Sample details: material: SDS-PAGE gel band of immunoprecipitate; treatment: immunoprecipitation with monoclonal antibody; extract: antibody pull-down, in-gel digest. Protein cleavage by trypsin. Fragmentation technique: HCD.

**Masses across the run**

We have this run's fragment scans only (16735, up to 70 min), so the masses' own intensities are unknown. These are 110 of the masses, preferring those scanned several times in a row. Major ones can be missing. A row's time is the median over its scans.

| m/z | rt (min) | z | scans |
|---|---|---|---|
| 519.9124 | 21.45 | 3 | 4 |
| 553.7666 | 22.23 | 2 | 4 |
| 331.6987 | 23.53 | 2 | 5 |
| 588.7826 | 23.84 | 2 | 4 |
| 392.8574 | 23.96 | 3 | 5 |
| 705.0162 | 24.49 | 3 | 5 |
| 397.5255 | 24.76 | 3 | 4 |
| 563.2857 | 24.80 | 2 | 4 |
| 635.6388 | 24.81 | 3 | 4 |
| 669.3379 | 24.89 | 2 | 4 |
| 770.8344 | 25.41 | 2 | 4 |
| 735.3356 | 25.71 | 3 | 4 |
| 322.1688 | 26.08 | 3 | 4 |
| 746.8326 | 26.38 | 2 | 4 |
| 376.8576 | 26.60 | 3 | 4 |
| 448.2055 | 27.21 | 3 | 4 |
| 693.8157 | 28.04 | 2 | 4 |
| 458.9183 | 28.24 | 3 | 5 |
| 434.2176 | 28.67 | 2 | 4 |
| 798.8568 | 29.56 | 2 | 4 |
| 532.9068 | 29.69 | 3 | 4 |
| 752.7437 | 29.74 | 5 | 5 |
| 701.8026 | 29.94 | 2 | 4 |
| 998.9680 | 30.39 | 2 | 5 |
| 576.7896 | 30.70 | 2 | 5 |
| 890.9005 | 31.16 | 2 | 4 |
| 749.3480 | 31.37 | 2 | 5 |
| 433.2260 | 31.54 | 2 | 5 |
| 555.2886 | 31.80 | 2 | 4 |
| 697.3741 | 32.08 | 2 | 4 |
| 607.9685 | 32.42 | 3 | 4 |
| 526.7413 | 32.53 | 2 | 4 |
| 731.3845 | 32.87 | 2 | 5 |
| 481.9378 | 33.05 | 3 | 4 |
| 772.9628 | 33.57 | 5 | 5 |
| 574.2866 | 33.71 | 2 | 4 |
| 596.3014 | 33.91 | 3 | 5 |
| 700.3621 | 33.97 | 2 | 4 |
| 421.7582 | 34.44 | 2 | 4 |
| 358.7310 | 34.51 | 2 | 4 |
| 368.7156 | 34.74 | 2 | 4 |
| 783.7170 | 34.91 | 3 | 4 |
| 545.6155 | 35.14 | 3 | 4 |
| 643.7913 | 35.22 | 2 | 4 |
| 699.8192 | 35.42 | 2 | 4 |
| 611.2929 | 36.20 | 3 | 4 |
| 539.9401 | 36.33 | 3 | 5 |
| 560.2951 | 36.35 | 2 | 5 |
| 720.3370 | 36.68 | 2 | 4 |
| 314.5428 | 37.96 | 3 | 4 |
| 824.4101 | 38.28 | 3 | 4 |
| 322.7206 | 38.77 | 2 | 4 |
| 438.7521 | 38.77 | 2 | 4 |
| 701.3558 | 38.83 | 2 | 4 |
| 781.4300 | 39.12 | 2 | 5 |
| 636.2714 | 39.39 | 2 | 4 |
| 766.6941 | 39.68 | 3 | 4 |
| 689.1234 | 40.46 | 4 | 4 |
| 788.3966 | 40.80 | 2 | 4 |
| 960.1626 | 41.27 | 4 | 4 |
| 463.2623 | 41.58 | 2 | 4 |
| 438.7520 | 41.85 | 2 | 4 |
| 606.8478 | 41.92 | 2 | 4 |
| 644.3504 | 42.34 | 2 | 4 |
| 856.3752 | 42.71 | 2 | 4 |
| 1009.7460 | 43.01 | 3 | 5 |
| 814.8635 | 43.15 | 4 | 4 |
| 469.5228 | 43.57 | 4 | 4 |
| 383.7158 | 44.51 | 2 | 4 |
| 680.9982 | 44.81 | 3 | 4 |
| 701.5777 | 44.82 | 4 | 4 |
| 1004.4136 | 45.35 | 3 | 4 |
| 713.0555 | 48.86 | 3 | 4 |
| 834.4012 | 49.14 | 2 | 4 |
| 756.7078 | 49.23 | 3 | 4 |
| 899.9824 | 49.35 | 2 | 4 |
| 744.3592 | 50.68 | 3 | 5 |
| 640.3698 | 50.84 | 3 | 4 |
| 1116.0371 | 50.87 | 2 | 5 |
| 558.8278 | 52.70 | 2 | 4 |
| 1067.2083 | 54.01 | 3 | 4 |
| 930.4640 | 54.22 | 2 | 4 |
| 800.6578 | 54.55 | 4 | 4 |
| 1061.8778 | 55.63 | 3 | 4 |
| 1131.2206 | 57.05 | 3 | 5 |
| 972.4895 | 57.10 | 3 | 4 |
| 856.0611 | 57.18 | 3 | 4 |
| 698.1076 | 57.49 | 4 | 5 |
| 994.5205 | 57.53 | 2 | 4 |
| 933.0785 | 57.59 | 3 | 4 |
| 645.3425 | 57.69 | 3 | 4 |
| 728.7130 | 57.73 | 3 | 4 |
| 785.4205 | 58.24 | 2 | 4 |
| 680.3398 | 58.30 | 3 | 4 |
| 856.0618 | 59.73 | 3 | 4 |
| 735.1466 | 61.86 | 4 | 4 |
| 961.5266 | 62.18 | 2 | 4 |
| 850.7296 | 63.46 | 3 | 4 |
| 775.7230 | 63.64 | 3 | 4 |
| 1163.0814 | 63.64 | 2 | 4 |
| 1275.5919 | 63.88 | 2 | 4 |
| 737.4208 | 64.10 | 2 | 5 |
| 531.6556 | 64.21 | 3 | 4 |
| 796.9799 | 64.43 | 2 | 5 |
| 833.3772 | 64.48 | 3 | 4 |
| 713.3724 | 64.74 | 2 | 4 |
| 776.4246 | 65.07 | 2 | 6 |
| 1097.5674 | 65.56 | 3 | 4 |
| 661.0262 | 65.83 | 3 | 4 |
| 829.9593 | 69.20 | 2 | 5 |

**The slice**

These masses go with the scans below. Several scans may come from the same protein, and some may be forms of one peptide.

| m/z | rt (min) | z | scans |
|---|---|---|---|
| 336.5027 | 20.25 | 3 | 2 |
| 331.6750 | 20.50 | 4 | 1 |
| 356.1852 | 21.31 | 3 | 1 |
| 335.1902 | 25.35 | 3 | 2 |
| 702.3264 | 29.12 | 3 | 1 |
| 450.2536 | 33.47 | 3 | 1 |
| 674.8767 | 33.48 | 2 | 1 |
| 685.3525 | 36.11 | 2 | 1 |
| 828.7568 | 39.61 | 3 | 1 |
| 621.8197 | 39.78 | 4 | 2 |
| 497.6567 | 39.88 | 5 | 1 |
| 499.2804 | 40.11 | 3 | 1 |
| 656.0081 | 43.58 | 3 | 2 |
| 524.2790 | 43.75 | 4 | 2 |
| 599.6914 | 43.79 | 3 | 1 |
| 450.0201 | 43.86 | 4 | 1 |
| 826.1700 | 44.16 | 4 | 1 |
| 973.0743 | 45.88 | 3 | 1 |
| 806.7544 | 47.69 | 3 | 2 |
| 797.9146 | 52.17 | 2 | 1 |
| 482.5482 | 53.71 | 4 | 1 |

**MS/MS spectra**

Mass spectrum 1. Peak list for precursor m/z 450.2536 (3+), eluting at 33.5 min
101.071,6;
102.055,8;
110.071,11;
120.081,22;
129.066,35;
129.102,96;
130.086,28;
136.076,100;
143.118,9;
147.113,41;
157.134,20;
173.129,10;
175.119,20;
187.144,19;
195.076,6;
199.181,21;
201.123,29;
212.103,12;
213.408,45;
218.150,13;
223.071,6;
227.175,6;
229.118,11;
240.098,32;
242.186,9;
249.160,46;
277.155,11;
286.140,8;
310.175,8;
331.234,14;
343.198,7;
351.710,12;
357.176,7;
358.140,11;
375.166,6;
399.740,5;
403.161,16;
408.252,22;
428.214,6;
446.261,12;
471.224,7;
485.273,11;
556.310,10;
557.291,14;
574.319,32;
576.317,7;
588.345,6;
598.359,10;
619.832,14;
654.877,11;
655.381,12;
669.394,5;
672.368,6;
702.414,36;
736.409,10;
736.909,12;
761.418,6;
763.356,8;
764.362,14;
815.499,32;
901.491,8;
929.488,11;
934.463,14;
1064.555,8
ID: EQYILKQDLAK - 99%
From: Nuclear pore complex protein Nup88 (NUP88, Q99567, Homo sapiens)
Identified fragments:
* 147.113 = y1
* 218.150 = y2
* 331.234 = y3
* 446.261 = y4
* 574.319 = y5
* 702.414 = y6
* 351.710 = y6²⁺
* 815.499 = y7
* 408.252 = y7²⁺
* 129.102 = y1-H2O
* 130.086 = y1-NH3
* 201.123 = y2-NH3
* 556.310 = y5-H2O
* 557.291 = y5-NH3
* 343.198 = y6-NH3²⁺
* 399.740 = y7-NH3²⁺
* 240.098 = b2-H2O
* 403.161 = b3-H2O
* 102.055 = a1
* 199.181 = internal IL-CO
* 227.175 = internal IL
* 229.118 = internal DL
* 242.186 = internal LK
* 249.160 = internal YI-CO
* 277.155 = internal YI
* 357.176 = internal QDL
* 428.214 = internal QDLA
* 485.273 = internal LKQD
* 101.071 = immonium Q
* 136.076 = immonium Y

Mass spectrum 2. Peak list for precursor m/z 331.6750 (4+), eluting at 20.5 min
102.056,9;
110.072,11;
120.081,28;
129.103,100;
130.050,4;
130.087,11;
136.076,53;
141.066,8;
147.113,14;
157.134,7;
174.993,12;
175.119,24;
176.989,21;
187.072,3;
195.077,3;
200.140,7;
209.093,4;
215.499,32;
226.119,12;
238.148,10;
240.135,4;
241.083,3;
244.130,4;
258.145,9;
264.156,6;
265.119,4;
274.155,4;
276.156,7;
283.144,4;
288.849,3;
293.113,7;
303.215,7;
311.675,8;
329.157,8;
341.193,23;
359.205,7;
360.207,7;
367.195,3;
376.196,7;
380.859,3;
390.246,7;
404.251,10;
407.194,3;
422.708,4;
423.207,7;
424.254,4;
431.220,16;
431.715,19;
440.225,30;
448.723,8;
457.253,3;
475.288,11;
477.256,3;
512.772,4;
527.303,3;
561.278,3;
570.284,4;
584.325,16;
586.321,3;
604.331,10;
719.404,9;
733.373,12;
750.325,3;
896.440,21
ID: LADKYEEAKEK - 99%
From: Nuclear pore complex protein Nup88 (NUP88, Q99567, Homo sapiens)
Identified fragments:
* 147.113 = y1
* 276.156 = y2
* 404.251 = y3
* 475.288 = y4
* 238.148 = y4²⁺
* 604.331 = y5
* 733.373 = y6
* 367.195 = y6²⁺
* 896.440 = y7
* 448.723 = y7²⁺
* 512.772 = y8²⁺
* 570.284 = y9²⁺
* 129.103 = y1-H2O
* 130.087 = y1-NH3
* 258.145 = y2-H2O
* 586.321 = y5-H2O
* 561.278 = y9-H2O²⁺
* 157.134 = a2
* 407.194 = internal DKY
* 102.056 = immonium E
* 136.076 = immonium Y

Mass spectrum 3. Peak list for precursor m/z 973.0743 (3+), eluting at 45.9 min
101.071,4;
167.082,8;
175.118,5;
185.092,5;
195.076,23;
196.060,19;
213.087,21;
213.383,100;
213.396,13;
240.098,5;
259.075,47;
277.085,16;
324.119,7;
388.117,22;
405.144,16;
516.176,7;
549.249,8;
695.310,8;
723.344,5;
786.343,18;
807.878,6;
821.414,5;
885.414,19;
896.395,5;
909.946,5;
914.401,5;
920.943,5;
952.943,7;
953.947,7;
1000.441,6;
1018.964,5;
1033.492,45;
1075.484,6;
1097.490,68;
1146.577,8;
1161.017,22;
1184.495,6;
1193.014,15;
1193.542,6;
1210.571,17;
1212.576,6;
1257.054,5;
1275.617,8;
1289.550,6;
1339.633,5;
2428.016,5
ID: M(ox)EGRQEDQM(ox)NRQEEVEQSNNYDR - 50%
From: Coiled-coil domain-containing protein 40 (ccdc40, Q56A40, Danio rerio), if the peptide is right
Identified fragments:
* 175.118 = y1
* 896.395 = y7
* 2428.016 = y19
* 277.085 = b2
* 549.249 = y4-H2O
* 213.087 = b2-CH4SO
* 259.075 = b2-H2O
* 101.071 = immonium Q

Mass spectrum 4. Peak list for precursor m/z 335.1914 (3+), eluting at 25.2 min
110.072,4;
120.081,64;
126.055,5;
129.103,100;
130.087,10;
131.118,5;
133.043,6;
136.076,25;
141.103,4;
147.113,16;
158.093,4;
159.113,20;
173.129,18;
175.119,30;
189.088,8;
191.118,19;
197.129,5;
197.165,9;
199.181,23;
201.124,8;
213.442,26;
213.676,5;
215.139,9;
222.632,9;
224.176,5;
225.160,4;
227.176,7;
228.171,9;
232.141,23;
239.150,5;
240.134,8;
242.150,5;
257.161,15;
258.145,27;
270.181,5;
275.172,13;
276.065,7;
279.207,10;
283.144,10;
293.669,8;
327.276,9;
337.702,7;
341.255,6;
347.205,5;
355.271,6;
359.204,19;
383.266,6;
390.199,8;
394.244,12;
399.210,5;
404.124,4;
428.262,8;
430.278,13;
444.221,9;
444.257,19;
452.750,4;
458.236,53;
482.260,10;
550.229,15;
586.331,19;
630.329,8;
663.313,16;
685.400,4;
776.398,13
ID: VKLLC(cam)DQK - 99%
From: Nuclear pore complex protein Nup88 (NUP88, Q99567, Homo sapiens)
Identified fragments:
* 147.113 = y1
* 275.172 = y2
* 390.199 = y3
* 550.229 = y4
* 663.313 = y5
* 776.398 = y6
* 452.750 = y7²⁺
* 228.171 = b2
* 341.255 = b3
* 129.103 = y1-H2O
* 130.087 = y1-NH3
* 257.161 = y2-H2O
* 258.145 = y2-NH3
* 133.043 = immonium C(cam)

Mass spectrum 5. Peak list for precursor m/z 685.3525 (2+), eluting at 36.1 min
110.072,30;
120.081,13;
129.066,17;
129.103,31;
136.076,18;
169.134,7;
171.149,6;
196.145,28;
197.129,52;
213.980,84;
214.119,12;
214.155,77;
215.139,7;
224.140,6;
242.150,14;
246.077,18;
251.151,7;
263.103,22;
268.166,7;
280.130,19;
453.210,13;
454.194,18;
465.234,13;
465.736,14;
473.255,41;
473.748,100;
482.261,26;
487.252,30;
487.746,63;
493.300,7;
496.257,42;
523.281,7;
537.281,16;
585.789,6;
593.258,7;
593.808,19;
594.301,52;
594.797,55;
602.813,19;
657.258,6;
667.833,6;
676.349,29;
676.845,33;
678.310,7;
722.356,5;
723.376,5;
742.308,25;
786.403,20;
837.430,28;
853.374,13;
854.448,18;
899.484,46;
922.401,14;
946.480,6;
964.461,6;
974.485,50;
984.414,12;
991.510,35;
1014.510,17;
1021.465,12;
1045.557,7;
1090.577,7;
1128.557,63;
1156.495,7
ID: QINDIRNHVNF - 99%
From: Nuclear pore complex protein Nup88 (NUP88, Q99567, Homo sapiens)
Identified fragments:
* 280.130 = y2
* 786.403 = y6
* 899.484 = y7
* 1014.510 = y8
* 1128.557 = y9
* 242.150 = b2
* 854.448 = b7
* 991.510 = b8
* 496.257 = b8²⁺
* 1090.577 = b9
* 602.813 = b10²⁺
* 263.103 = y2-NH3
* 224.140 = b2-H2O
* 453.210 = b4-H2O
* 454.194 = b4-NH3
* 723.376 = b6-NH3
* 974.485 = b8-NH3
* 487.252 = b8-H2O²⁺
* 487.746 = b8-NH3²⁺
* 537.281 = b9-NH3²⁺
* 593.808 = b10-H2O²⁺
* 594.301 = b10-NH3²⁺
* 214.155 = a2
* 676.349 = parent-H2O²⁺
* 676.845 = parent-NH3²⁺
* 214.119 = internal VN
* 110.072 = immonium H
* 120.081 = immonium F
* 594.797 = b10-NH3²⁺ isotope

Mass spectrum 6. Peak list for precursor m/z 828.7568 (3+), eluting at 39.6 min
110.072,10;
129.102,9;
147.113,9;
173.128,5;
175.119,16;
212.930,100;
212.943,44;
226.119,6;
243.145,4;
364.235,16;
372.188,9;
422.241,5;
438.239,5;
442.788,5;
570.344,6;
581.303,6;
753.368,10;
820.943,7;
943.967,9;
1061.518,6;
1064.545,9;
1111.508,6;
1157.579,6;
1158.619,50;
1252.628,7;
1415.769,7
ID: LLHSFHSELPVLSDSERDM(ox)KK - 90%
From: Nuclear pore complex protein Nup88 (NUP88, Q99567, Homo sapiens)
Identified fragments:
* 147.113 = y1
* 422.241 = y3
* 1111.508 = y9
* 943.967 = y16²⁺
* 753.368 = y19³⁺
* 364.235 = b3
* 1064.545 = b9
* 581.303 = b10²⁺
* 129.102 = y1-H2O
* 110.072 = immonium H

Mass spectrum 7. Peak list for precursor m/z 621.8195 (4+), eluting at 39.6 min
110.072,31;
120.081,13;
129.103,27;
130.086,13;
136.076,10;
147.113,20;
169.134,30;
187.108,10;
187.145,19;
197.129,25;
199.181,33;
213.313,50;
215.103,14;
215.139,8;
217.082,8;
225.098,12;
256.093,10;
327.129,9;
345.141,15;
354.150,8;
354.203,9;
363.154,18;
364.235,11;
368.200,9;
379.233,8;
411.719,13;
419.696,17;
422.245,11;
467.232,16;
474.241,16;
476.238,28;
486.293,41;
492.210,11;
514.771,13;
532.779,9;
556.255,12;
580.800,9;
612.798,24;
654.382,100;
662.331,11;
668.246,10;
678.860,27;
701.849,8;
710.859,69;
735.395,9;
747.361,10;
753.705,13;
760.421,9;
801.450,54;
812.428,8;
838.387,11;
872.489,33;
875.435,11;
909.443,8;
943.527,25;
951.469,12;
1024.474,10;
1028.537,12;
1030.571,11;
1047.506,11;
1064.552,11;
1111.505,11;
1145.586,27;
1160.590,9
Same neutral mass as scan 6, in a different charge state and at about the same time. Recurring here: scan 6's b3, b9, y1, y3 and y9.
ID: LLHSFHSELPVLSDSERDM(ox)KK - 99%
From: Nuclear pore complex protein Nup88 (NUP88, Q99567, Homo sapiens)
Identified fragments:
* 147.113 = y1
* 422.245 = y3
* 909.443 = y7
* 1024.474 = y8
* 1111.505 = y9
* 556.255 = y9²⁺
* 612.798 = y10²⁺
* 662.331 = y11²⁺
* 710.859 = y12²⁺
* 474.241 = y12³⁺
* 875.435 = y15²⁺
* 364.235 = b3
* 735.395 = b6
* 368.200 = b6²⁺
* 411.719 = b7²⁺
* 951.469 = b8
* 476.238 = b8²⁺
* 1064.552 = b9
* 532.779 = b9²⁺
* 129.103 = y1-H2O
* 130.086 = y1-NH3
* 1047.506 = y9-CH4SO
* 1160.590 = y10-CH4SO
* 580.800 = y10-CH4SO²⁺
* 678.860 = y12-CH4SO²⁺
* 701.849 = y12-H2O²⁺
* 467.232 = b8-H2O²⁺
* 199.181 = a2
* 110.072 = immonium H
* 120.081 = immonium F

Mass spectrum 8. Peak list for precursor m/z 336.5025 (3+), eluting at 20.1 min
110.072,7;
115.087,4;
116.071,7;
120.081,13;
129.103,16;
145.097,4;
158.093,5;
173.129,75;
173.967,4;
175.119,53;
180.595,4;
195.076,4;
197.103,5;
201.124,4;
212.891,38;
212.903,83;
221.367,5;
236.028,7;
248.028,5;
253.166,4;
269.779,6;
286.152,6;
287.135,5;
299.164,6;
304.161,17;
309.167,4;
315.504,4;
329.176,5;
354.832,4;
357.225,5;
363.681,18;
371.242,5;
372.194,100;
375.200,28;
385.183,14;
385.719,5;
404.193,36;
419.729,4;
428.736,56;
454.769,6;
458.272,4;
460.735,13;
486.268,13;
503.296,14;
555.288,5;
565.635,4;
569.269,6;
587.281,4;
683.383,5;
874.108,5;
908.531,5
ID: SLREM(ox)AER - 99%
From: Nuclear pore complex protein Nup88 (NUP88, Q99567, Homo sapiens)
Identified fragments:
* 175.119 = y1
* 304.161 = y2
* 375.200 = y3
* 404.193 = y6²⁺
* 460.735 = y7²⁺
* 201.124 = b2
* 357.225 = b3
* 486.268 = b4
* 158.093 = y1-NH3
* 286.152 = y2-H2O
* 287.135 = y2-NH3
* 587.281 = y5-CH4SO
* 372.194 = y6-CH4SO²⁺
* 428.736 = y7-CH4SO²⁺
* 173.129 = a2
* 458.272 = a4

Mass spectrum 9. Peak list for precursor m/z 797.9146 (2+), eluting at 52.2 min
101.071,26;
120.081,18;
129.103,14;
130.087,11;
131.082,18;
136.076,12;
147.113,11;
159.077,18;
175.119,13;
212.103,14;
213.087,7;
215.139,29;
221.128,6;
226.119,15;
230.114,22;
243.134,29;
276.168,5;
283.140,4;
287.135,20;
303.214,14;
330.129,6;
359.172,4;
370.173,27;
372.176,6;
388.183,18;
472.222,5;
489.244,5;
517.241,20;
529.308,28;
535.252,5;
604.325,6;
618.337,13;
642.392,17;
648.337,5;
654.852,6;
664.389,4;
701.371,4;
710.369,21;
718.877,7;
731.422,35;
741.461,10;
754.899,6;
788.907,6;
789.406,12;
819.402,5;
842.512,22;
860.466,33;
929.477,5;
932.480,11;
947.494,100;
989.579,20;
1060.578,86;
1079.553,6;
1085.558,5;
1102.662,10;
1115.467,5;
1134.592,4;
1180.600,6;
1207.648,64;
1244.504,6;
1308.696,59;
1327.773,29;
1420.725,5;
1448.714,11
ID: SAQTFLSEIRWEK - 99%
From: Single-stranded DNA-binding protein 2 (SSBP2, P81877, Homo sapiens) (or a close relative)
Identified fragments:
* 147.113 = y1
* 618.337 = y4
* 731.422 = y5
* 860.466 = y6
* 947.494 = y7
* 1060.578 = y8
* 1207.648 = y9
* 604.325 = y9²⁺
* 1308.696 = y10
* 654.852 = y10²⁺
* 718.877 = y11²⁺
* 159.077 = b2
* 287.135 = b3
* 388.183 = b4
* 535.252 = b5
* 648.337 = b6
* 1448.714 = b12
* 129.103 = y1-H2O
* 130.087 = y1-NH3
* 929.477 = y7-H2O
* 710.369 = y11-NH3²⁺
* 370.173 = b4-H2O
* 517.241 = b5-H2O
* 131.082 = a2
* 1420.725 = a12
* 788.907 = parent-H2O²⁺
* 789.406 = parent-NH3²⁺
* 212.103 = internal QT-H2O
* 230.114 = internal QT
* 101.071 = immonium Q
* 120.081 = immonium F
Looks chimeric with: IEEAMDGSETPQLFTVLPEKR (3+, m/z 797.40): y1 175.119, b2 243.134, y2 303.214, b3 372.176, y4 529.308, y5 642.392, y6 741.461, y7 842.512, y8 989.579, y9 1102.662, y11 1327.773

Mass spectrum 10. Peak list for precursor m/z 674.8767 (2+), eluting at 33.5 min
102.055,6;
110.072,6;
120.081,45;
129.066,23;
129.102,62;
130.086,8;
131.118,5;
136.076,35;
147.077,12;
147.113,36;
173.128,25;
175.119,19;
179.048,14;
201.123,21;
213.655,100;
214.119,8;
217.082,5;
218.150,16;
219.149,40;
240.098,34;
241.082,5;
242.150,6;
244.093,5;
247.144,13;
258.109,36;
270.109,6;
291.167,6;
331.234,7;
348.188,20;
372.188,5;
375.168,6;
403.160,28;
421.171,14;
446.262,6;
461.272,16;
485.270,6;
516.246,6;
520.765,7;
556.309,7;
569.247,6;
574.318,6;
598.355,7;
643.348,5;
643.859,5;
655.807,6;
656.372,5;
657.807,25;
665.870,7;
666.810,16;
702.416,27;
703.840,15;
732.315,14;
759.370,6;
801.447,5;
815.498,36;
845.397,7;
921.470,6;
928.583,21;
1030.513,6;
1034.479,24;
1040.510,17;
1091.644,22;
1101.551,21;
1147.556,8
Same neutral mass as scan 1, in a different charge state and at about the same time. Recurring here: scan 1's y1, y2, y3, y4, y5, y6 and y7.
ID: EQYILKQDLAK - 99%
From: Nuclear pore complex protein Nup88 (NUP88, Q99567, Homo sapiens)
Identified fragments:
* 147.113 = y1
* 218.150 = y2
* 331.234 = y3
* 446.262 = y4
* 574.318 = y5
* 702.416 = y6
* 815.498 = y7
* 928.583 = y8
* 1091.644 = y9
* 258.109 = b2
* 421.171 = b3
* 129.102 = y1-H2O
* 130.086 = y1-NH3
* 201.123 = y2-NH3
* 556.309 = y5-H2O
* 240.098 = b2-H2O
* 241.082 = b2-NH3
* 403.160 = b3-H2O
* 516.246 = b4-H2O
* 102.055 = a1
* 665.870 = parent-H2O²⁺
* 372.188 = internal KQD
* 485.270 = internal LKQD
* 136.076 = immonium Y

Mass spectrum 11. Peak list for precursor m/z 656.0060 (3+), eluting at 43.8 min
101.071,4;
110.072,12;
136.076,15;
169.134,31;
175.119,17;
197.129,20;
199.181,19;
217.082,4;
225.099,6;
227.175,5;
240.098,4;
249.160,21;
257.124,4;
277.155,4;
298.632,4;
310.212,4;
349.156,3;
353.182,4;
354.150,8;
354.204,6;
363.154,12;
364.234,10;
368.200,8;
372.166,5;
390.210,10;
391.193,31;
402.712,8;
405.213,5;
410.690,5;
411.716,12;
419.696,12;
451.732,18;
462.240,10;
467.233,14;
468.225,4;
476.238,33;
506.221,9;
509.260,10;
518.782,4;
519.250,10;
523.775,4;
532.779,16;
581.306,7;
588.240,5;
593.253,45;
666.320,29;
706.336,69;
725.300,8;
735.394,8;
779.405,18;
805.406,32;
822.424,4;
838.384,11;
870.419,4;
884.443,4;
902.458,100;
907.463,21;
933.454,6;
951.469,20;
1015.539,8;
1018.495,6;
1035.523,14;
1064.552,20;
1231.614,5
Relative to scan 6, the neutral mass is about 518.25 Da lighter. Recurring here: scan 6's b3, b9 and b10²⁺. Shifted by that mass: that scan's y9 to 593.253 (y5 here).
ID: LLHSFHSELPVLSDSER - 99%
From: Nuclear pore complex protein Nup88 (NUP88, Q99567, Homo sapiens)
Identified fragments:
* 175.119 = y1
* 391.193 = y3
* 506.221 = y4
* 593.253 = y5
* 706.336 = y6
* 805.406 = y7
* 902.458 = y8
* 451.732 = y8²⁺
* 1015.539 = y9
* 1231.614 = y11
* 870.419 = y15²⁺
* 227.175 = b2
* 364.234 = b3
* 735.394 = b6
* 368.200 = b6²⁺
* 822.424 = b7
* 411.716 = b7²⁺
* 951.469 = b8
* 476.238 = b8²⁺
* 1064.552 = b9
* 532.779 = b9²⁺
* 581.306 = b10²⁺
* 884.443 = y8-H2O
* 402.712 = b7-H2O²⁺
* 933.454 = b8-H2O
* 467.233 = b8-H2O²⁺
* 523.775 = b9-H2O²⁺
* 779.405 = b14-H2O²⁺
* 199.181 = a2
* 169.134 = internal PV-CO
* 197.129 = internal PV
* 217.082 = internal SE
* 225.099 = internal HS
* 310.212 = internal LPV
* 372.166 = internal HSF
* 110.072 = immonium H

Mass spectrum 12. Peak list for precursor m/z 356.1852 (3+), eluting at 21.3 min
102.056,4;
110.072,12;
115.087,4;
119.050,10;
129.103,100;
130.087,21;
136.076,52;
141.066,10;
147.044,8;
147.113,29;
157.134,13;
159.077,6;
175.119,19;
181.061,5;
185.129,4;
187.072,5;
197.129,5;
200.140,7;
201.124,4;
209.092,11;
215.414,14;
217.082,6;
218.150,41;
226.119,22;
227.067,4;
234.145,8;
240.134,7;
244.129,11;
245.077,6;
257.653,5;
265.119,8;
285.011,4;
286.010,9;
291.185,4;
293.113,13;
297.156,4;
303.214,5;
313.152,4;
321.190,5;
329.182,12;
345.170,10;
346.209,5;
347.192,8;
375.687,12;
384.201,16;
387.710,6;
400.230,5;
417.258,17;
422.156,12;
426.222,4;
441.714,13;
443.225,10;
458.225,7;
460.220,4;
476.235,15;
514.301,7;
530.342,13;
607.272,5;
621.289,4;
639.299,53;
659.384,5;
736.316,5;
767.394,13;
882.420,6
Compared with scan 2, the neutral mass is about 257.14 Da lighter. The peaks in common include that scan's y1. Moved by the same mass, divided by the ion's charge: scan 2's y4 to 218.150 (y2 here), y5 to 347.192 (y3 here), y6 to 476.235 (y4 here), y7 to 639.299 (y5 here), y8²⁺ to 384.201 (y6²⁺ here).
ID: LADKYEEAK - 99%
From: Nuclear pore complex protein Nup88 (NUP88, Q99567, Homo sapiens)
Identified fragments:
* 147.113 = y1
* 218.150 = y2
* 347.192 = y3
* 476.235 = y4
* 639.299 = y5
* 767.394 = y6
* 384.201 = y6²⁺
* 882.420 = y7
* 441.714 = y7²⁺
* 185.129 = b2
* 129.103 = y1-H2O
* 130.087 = y1-NH3
* 200.140 = y2-H2O
* 201.124 = y2-NH3
* 329.182 = y3-H2O
* 458.225 = y4-H2O
* 621.289 = y5-H2O
* 375.687 = y6-NH3²⁺
* 157.134 = a2
* 159.077 = internal AD-CO
* 187.072 = internal AD
* 244.129 = internal DK
* 265.119 = internal YE-CO
* 293.113 = internal YE
* 422.156 = internal YEE
* 102.056 = immonium E
* 136.076 = immonium Y

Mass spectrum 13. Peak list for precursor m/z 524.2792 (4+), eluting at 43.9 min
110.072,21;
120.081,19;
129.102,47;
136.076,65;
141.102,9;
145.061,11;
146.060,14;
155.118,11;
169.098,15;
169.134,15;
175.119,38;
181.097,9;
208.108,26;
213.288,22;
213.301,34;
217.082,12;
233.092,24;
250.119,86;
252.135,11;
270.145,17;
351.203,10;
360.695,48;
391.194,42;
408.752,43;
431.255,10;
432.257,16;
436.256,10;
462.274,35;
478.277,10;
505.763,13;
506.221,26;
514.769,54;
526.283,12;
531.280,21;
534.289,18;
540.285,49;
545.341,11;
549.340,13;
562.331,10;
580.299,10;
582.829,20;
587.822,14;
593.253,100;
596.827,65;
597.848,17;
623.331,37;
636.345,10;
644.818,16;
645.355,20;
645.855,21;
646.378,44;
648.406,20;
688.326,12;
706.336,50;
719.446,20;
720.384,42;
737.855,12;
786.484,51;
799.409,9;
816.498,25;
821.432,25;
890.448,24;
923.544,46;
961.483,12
Against scan 11, the neutral mass is about 128.09 Da heavier. The peaks in common include scan 11's y1, y3, y4, y5 and y6. Shifted by that mass, divided by the ion's charge: that scan's b8²⁺ to 540.285 (b9²⁺ here), b9²⁺ to 596.827 (b10²⁺ here), b10²⁺ to 645.355 (b11²⁺ here).
ID: KLLHSFHSELPVLSDSER - 90%
From: Nuclear pore complex protein Nup88 (NUP88, Q99567, Homo sapiens)
Identified fragments:
* 175.119 = y1
* 391.194 = y3
* 506.221 = y4
* 593.253 = y5
* 706.336 = y6
* 540.285 = b9²⁺
* 596.827 = b10²⁺
* 645.355 = b11²⁺
* 688.326 = y6-H2O
* 169.134 = b3-H2O²⁺
* 562.331 = b5-NH3
* 531.280 = b9-H2O²⁺
* 587.822 = b10-H2O²⁺
* 636.345 = b11-H2O²⁺
* 110.072 = immonium H
* 120.081 = immonium F
* 645.855 = b11²⁺ isotope
Looks chimeric with: SGSPAVLAFAK (2+, m/z 524.29): b2 145.061, y4 436.256, y5 549.340, y6 648.406, y7 719.446, y8 816.498

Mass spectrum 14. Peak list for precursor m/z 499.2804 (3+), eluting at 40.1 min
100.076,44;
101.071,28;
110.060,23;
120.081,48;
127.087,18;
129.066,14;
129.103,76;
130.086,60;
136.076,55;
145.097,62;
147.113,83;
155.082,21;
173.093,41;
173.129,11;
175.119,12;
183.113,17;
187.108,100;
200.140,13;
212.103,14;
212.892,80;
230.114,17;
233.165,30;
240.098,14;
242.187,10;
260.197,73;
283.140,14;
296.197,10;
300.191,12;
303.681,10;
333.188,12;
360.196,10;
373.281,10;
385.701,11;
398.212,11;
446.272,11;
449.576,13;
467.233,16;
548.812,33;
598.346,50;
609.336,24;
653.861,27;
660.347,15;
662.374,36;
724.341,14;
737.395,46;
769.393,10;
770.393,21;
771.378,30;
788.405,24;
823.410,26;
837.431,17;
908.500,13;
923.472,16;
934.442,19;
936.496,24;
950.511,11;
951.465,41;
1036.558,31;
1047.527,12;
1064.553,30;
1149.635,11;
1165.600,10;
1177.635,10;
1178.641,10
ID: ATQVFREQYILK - 99%
From: Nuclear pore complex protein Nup88 (NUP88, Q99567, Homo sapiens)
Identified fragments:
* 147.113 = y1
* 260.197 = y2
* 373.281 = y3
* 548.812 = y8²⁺
* 598.346 = y9²⁺
* 662.374 = y10²⁺
* 173.093 = b2
* 129.103 = y1-H2O
* 130.086 = y1-NH3
* 242.187 = y2-H2O
* 653.861 = y10-NH3²⁺
* 155.082 = b2-H2O
* 283.140 = b3-H2O
* 145.097 = a2
* 101.071 = immonium Q
* 120.081 = immonium F
* 136.076 = immonium Y
Looks chimeric with: FIQYLASR (2+, m/z 499.28): y1 175.119, y3 333.188, y4 446.272, y5 609.336, y6 737.395

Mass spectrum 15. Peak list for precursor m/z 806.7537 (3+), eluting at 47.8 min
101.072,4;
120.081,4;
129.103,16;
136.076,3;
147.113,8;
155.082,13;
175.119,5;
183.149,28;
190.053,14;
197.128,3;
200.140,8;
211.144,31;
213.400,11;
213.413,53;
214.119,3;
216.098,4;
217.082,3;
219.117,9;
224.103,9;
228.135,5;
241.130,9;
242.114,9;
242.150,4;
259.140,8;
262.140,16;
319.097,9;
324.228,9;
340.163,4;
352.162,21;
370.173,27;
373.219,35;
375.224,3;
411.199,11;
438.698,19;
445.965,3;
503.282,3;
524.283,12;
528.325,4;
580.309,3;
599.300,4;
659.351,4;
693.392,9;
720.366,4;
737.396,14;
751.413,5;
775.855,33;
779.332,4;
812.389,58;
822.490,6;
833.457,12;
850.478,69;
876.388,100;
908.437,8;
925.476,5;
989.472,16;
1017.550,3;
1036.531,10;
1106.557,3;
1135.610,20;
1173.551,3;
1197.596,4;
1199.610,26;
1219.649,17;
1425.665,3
ID: IPNQALGGVPGSQPLLPSGM(ox)DPTR - 90%
From: Single-stranded DNA-binding protein 2 (SSBP2, P81877, Homo sapiens)
Identified fragments:
* 175.119 = y1
* 373.219 = y3
* 779.332 = y7
* 876.388 = y8
* 438.698 = y8²⁺
* 989.472 = y9
* 1199.610 = y11
* 211.144 = b2
* 524.283 = b5
* 751.413 = b8
* 850.478 = b9
* 1219.649 = b13
* 259.140 = y2-NH3
* 812.389 = y8-CH4SO
* 925.476 = y9-CH4SO
* 1135.610 = y11-CH4SO
* 833.457 = b9-NH3
* 183.149 = a2
* 822.490 = a9
* 155.082 = internal PG
* 197.128 = internal VP
* 214.119 = internal GGV
* 216.098 = internal SQ
* 224.103 = internal PGS-H2O
* 228.135 = internal LGG
* 242.114 = internal PGS
* 242.150 = internal ALG
* 324.228 = internal PLL
* 340.163 = internal PNQ
* 370.173 = internal PGSQ
* 411.199 = internal PNQA
* 580.309 = internal PGSQPL
* 101.072 = immonium Q

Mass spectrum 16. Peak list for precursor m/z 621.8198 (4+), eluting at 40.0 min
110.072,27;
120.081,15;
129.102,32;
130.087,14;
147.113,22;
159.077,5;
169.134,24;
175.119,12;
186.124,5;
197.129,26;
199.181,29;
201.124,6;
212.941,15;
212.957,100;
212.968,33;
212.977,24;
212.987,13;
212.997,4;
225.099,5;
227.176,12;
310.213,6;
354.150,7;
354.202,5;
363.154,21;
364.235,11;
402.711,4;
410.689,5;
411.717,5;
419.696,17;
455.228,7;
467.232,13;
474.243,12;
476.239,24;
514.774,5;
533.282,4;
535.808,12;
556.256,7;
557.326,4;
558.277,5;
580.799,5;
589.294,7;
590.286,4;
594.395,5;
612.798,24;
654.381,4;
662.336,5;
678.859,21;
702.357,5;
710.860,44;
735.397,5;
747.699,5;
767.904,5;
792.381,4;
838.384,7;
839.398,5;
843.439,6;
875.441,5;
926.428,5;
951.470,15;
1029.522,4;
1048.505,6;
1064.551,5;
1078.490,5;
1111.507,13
Same precursor as scan 7 and at about the same time. Recurring here: scan 7's y1, y9, y9²⁺, y10²⁺, y11²⁺, y12²⁺, y12³⁺ and y15²⁺.
ID: LLHSFHSELPVLSDSERDM(ox)KK - 99%
From: Nuclear pore complex protein Nup88 (NUP88, Q99567, Homo sapiens)
Identified fragments:
* 147.113 = y1
* 455.228 = y7²⁺
* 1111.507 = y9
* 556.256 = y9²⁺
* 612.798 = y10²⁺
* 662.336 = y11²⁺
* 710.860 = y12²⁺
* 474.243 = y12³⁺
* 875.441 = y15²⁺
* 227.176 = b2
* 364.235 = b3
* 735.397 = b6
* 411.717 = b7²⁺
* 951.470 = b8
* 476.239 = b8²⁺
* 1064.551 = b9
* 129.102 = y1-H2O
* 130.087 = y1-NH3
* 580.799 = y10-CH4SO²⁺
* 678.859 = y12-CH4SO²⁺
* 843.439 = y15-CH4SO²⁺
* 402.711 = b7-H2O²⁺
* 467.232 = b8-H2O²⁺
* 199.181 = a2
* 310.213 = internal LPV
* 110.072 = immonium H
* 120.081 = immonium F

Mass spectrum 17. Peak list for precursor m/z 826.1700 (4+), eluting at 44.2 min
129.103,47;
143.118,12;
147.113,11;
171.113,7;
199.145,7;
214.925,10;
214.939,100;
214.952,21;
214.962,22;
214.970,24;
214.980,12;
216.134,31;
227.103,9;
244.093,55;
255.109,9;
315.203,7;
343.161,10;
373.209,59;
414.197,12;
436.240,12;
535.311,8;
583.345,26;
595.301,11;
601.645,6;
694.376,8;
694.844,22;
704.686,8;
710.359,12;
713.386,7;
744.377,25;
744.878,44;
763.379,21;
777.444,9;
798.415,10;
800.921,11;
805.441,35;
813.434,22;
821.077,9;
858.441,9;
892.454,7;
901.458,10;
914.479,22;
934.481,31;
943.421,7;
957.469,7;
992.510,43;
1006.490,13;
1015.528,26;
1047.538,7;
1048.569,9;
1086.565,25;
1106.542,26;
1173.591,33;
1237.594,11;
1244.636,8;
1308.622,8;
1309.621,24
ID: SKVGGTKPAGGDFGEVLNSAANASATTTEPLPEK - 90%
From: Tumor protein D52 (TPD52, P55327, Homo sapiens)
Identified fragments:
* 147.113 = y1
* 373.209 = y3
* 583.345 = y5
* 813.434 = y7
* 914.479 = y8
* 1015.528 = y9
* 1086.565 = y10
* 1173.591 = y11
* 1244.636 = y12
* 216.134 = b2
* 315.203 = b3
* 694.844 = b15²⁺
* 744.377 = b16²⁺
* 800.921 = b17²⁺
* 901.458 = b19²⁺
* 710.359 = b23³⁺
* 129.103 = y1-H2O
* 694.376 = y6-H2O
* 892.454 = b19-H2O²⁺
* 744.878 = b16²⁺ isotope
Looks chimeric with: VAPSKWEAVDESELEAQAVTTSK (3+, m/z 825.75): b2 171.113, y4 436.240, y5 535.311, b7 798.415, y8 805.441, y9 934.481

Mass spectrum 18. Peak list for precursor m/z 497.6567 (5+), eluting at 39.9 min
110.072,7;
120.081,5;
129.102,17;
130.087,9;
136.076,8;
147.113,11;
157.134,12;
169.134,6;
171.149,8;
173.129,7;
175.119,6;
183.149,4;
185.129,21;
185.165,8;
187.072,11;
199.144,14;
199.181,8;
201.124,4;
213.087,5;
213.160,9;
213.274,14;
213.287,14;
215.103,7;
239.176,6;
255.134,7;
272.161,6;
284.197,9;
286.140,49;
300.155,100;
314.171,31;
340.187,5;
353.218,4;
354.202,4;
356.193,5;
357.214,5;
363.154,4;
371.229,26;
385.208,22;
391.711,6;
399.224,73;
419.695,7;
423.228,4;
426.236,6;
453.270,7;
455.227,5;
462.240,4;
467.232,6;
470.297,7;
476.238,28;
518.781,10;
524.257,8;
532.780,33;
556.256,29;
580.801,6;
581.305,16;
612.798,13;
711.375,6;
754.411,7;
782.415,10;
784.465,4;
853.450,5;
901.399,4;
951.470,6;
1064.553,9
The same neutral mass as scan 6, in a different charge state and at about the same time. Recurring here: scan 6's b9, b10²⁺ and y1.
ID: LLHSFHSELPVLSDSERDM(ox)KK - 90%
From: Nuclear pore complex protein Nup88 (NUP88, Q99567, Homo sapiens)
Identified fragments:
* 147.113 = y1
* 455.227 = y7²⁺
* 556.256 = y9²⁺
* 612.798 = y10²⁺
* 951.470 = b8
* 476.238 = b8²⁺
* 1064.553 = b9
* 532.780 = b9²⁺
* 581.305 = b10²⁺
* 129.102 = y1-H2O
* 130.087 = y1-NH3
* 423.228 = y7-CH4SO²⁺
* 524.257 = y9-CH4SO²⁺
* 580.801 = y10-CH4SO²⁺
* 467.232 = b8-H2O²⁺
* 199.181 = a2
* 340.187 = internal ELP
* 110.072 = immonium H
* 120.081 = immonium F

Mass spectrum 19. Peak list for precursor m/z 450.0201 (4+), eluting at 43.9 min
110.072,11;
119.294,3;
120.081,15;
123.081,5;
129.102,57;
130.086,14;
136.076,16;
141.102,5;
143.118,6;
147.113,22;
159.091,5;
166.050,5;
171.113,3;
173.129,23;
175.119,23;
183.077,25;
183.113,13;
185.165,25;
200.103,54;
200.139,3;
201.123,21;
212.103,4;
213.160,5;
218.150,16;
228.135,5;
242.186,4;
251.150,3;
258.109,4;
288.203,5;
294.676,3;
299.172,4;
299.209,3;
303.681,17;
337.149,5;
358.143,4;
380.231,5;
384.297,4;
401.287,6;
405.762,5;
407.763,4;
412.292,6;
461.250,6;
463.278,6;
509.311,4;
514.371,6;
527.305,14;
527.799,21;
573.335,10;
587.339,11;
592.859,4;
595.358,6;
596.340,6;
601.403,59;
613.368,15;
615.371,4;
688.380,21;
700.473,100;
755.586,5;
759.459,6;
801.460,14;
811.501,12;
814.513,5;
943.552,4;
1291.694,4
ID: KLGINSLQELKQNIAK - 99%
From: Tumor protein D52 (TPD52, P55327, Homo sapiens)
Identified fragments:
* 147.113 = y1
* 218.150 = y2
* 573.335 = y5
* 814.513 = y7
* 407.763 = y7²⁺
* 943.552 = y8
* 592.859 = y10²⁺
* 242.186 = b2
* 299.209 = b3
* 412.292 = b4
* 613.368 = b6
* 527.305 = b14³⁺
* 129.102 = y1-H2O
* 130.086 = y1-NH3
* 200.139 = y2-H2O
* 201.123 = y2-NH3
* 463.278 = y8-H2O²⁺
* 527.799 = y9-NH3²⁺
* 141.102 = b3-H2O²⁺
* 509.311 = b5-NH3
* 595.358 = b6-H2O
* 596.340 = b6-NH3
* 384.297 = a4
Looks chimeric with: AQVSLLIR (2+, m/z 450.29): y1 175.119, b2 200.103, y2 288.203, b3 299.172, y3 401.287, y4 514.371, y5 601.403, y6 700.473

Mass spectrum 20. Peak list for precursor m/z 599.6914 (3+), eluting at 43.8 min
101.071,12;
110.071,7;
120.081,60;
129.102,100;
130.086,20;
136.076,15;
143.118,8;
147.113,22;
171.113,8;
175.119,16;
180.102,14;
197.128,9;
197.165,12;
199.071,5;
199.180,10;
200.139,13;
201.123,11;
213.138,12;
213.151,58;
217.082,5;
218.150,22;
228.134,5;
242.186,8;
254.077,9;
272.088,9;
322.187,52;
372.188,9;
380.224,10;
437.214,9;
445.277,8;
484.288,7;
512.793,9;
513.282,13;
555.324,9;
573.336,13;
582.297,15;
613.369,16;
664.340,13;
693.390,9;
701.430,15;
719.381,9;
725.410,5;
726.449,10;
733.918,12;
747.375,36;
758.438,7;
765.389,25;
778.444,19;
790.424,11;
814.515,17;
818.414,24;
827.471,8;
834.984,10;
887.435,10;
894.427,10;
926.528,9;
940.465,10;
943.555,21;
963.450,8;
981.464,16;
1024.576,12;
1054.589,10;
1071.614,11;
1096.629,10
The same neutral mass as scan 19, in a different charge state and at about the same time. The peaks in common include that scan's b2, b6, y1, y2, y5, y7 and y8.
ID: KLGINSLQELKQNIAK - 99%
From: Tumor protein D52 (TPD52, P55327, Homo sapiens)
Identified fragments:
* 147.113 = y1
* 218.150 = y2
* 445.277 = y4
* 573.336 = y5
* 701.430 = y6
* 814.515 = y7
* 943.555 = y8
* 1071.614 = y9
* 693.390 = y12²⁺
* 778.444 = y14²⁺
* 834.984 = y15²⁺
* 242.186 = b2
* 613.369 = b6
* 726.449 = b7
* 1096.629 = b10
* 733.918 = b13²⁺
* 129.102 = y1-H2O
* 130.086 = y1-NH3
* 200.139 = y2-H2O
* 201.123 = y2-NH3
* 926.528 = y8-NH3
* 1054.589 = y9-NH3
* 725.410 = b13-NH3²⁺
* 372.188 = internal GINS
* 484.288 = internal LKQN
* 101.071 = immonium Q
Looks chimeric with: RLQDSFASETNLDFR (3+, m/z 600.30): y1 175.119, y2 322.187, y3 437.214, y5 664.340, b6 747.375, y6 765.389, b7 818.414, y7 894.427, y8 981.464

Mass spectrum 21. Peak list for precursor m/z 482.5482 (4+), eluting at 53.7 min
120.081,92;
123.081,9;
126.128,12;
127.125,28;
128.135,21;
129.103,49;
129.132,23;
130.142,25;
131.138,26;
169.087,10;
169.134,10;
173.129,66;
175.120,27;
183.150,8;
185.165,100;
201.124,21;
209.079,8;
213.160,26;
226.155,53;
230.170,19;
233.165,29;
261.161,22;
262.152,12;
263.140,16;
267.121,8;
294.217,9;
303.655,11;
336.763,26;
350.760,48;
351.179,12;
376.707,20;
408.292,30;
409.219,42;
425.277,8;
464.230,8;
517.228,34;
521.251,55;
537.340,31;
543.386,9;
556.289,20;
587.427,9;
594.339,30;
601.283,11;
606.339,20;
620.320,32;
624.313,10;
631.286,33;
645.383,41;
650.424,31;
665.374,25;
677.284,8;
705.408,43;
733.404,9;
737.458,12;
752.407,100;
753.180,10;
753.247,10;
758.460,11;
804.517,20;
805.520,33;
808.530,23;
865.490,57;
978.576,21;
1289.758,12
ID: VLSLPKPTIILSAYQRK - 90%
From: Nuclear pore complex protein Nup88 (NUP88, Q99567, Homo sapiens)
Identified fragments:
* 594.339 = y4
* 665.374 = y5
* 752.407 = y6
* 376.707 = y6²⁺
* 865.490 = y7
* 978.576 = y8
* 1289.758 = y11
* 645.383 = y11²⁺
* 213.160 = b2
* 129.103 = y1-H2O
* 185.165 = a2
* 425.277 = internal PTII
* 537.340 = internal PKPTI
* 650.424 = internal PKPTII

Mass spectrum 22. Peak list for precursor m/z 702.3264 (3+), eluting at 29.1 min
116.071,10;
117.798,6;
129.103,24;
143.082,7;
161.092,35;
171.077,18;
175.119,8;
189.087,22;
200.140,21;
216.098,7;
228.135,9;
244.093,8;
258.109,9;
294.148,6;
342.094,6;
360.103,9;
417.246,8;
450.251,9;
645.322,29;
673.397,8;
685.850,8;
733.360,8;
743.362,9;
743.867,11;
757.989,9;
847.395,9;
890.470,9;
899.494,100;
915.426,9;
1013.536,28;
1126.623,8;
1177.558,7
ID: TSSTNEDEDLNPEQKIER - 99%
From: Transcription factor 12 (TCF12, Q99081, Homo sapiens)
Identified fragments:
* 175.119 = y1
* 417.246 = y3
* 673.397 = y5
* 899.494 = y7
* 450.251 = y7²⁺
* 1013.536 = y8
* 1126.623 = y9
* 685.850 = y11²⁺
* 743.362 = y12²⁺
* 915.426 = y15²⁺
* 189.087 = b2
* 171.077 = b2-H2O
* 258.109 = b3-H2O
* 161.092 = a2
* 200.140 = internal LN-CO
* 216.098 = internal TN
* 228.135 = internal LN
* 244.093 = internal NE
* 342.094 = internal DED-H2O
* 360.103 = internal DED
* 743.867 = y12²⁺ isotope

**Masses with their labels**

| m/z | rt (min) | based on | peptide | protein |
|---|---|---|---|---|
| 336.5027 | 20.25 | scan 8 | SLREM(ox)AER | NUP88 |
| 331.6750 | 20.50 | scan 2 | LADKYEEAKEK | NUP88 |
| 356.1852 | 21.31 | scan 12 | LADKYEEAK | NUP88 |
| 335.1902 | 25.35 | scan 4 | VKLLC(cam)DQK | NUP88 |
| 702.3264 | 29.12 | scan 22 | TSSTNEDEDLNPEQKIER | TCF12 |
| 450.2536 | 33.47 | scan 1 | EQYILKQDLAK | NUP88 |
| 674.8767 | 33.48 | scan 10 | EQYILKQDLAK | NUP88 |
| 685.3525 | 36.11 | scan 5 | QINDIRNHVNF | NUP88 |
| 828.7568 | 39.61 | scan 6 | LLHSFHSELPVLSDSERDM(ox)KK | NUP88 |
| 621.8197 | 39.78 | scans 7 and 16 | LLHSFHSELPVLSDSERDM(ox)KK | NUP88 |
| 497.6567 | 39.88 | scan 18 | LLHSFHSELPVLSDSERDM(ox)KK | NUP88 |
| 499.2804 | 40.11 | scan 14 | ATQVFREQYILK | NUP88 |
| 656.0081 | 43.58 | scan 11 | LLHSFHSELPVLSDSER | NUP88 |
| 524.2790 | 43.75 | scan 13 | KLLHSFHSELPVLSDSER | NUP88 |
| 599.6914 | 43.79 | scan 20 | KLGINSLQELKQNIAK | TPD52 |
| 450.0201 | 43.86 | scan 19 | KLGINSLQELKQNIAK | TPD52 |
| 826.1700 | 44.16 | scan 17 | SKVGGTKPAGGDFGEVLNSAANASATTTEPLPEK | TPD52 |
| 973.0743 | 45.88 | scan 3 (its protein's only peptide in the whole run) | M(ox)EGRQEDQM(ox)NRQEEVEQSNNYDR (only a guess) | ccdc40, if the peptide is right (rests on one peptide) |
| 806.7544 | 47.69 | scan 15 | IPNQALGGVPGSQPLLPSGM(ox)DPTR | SSBP2 |
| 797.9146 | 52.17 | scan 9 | SAQTFLSEIRWEK | SSBP2 (or a close relative) |
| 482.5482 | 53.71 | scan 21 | VLSLPKPTIILSAYQRK | NUP88 |

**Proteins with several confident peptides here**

- Scans 1, 2, 4, 5, 6, 7, 8, 10, 11, 12, 13, 14, 16, 18 and 21: 11 peptides of Nuclear pore complex protein Nup88 (NUP88, Q99567, Homo sapiens). These scans cover residues 568-584, 591-598, 614-632, 642-663, 696-712 and 731-741 of its 741 residues.
- Scans 9 and 15: 2 peptides of Single-stranded DNA-binding protein 2 (SSBP2, P81877, Homo sapiens). These scans cover residues 38-50 and 141-164 of its 361 residues. 1 of the peptides could also come from a close relative.
- Scans 17, 19 and 20: 2 peptides of Tumor protein D52 (TPD52, P55327, Homo sapiens). These scans cover residues 110-125 and 186-219 of its 224 residues.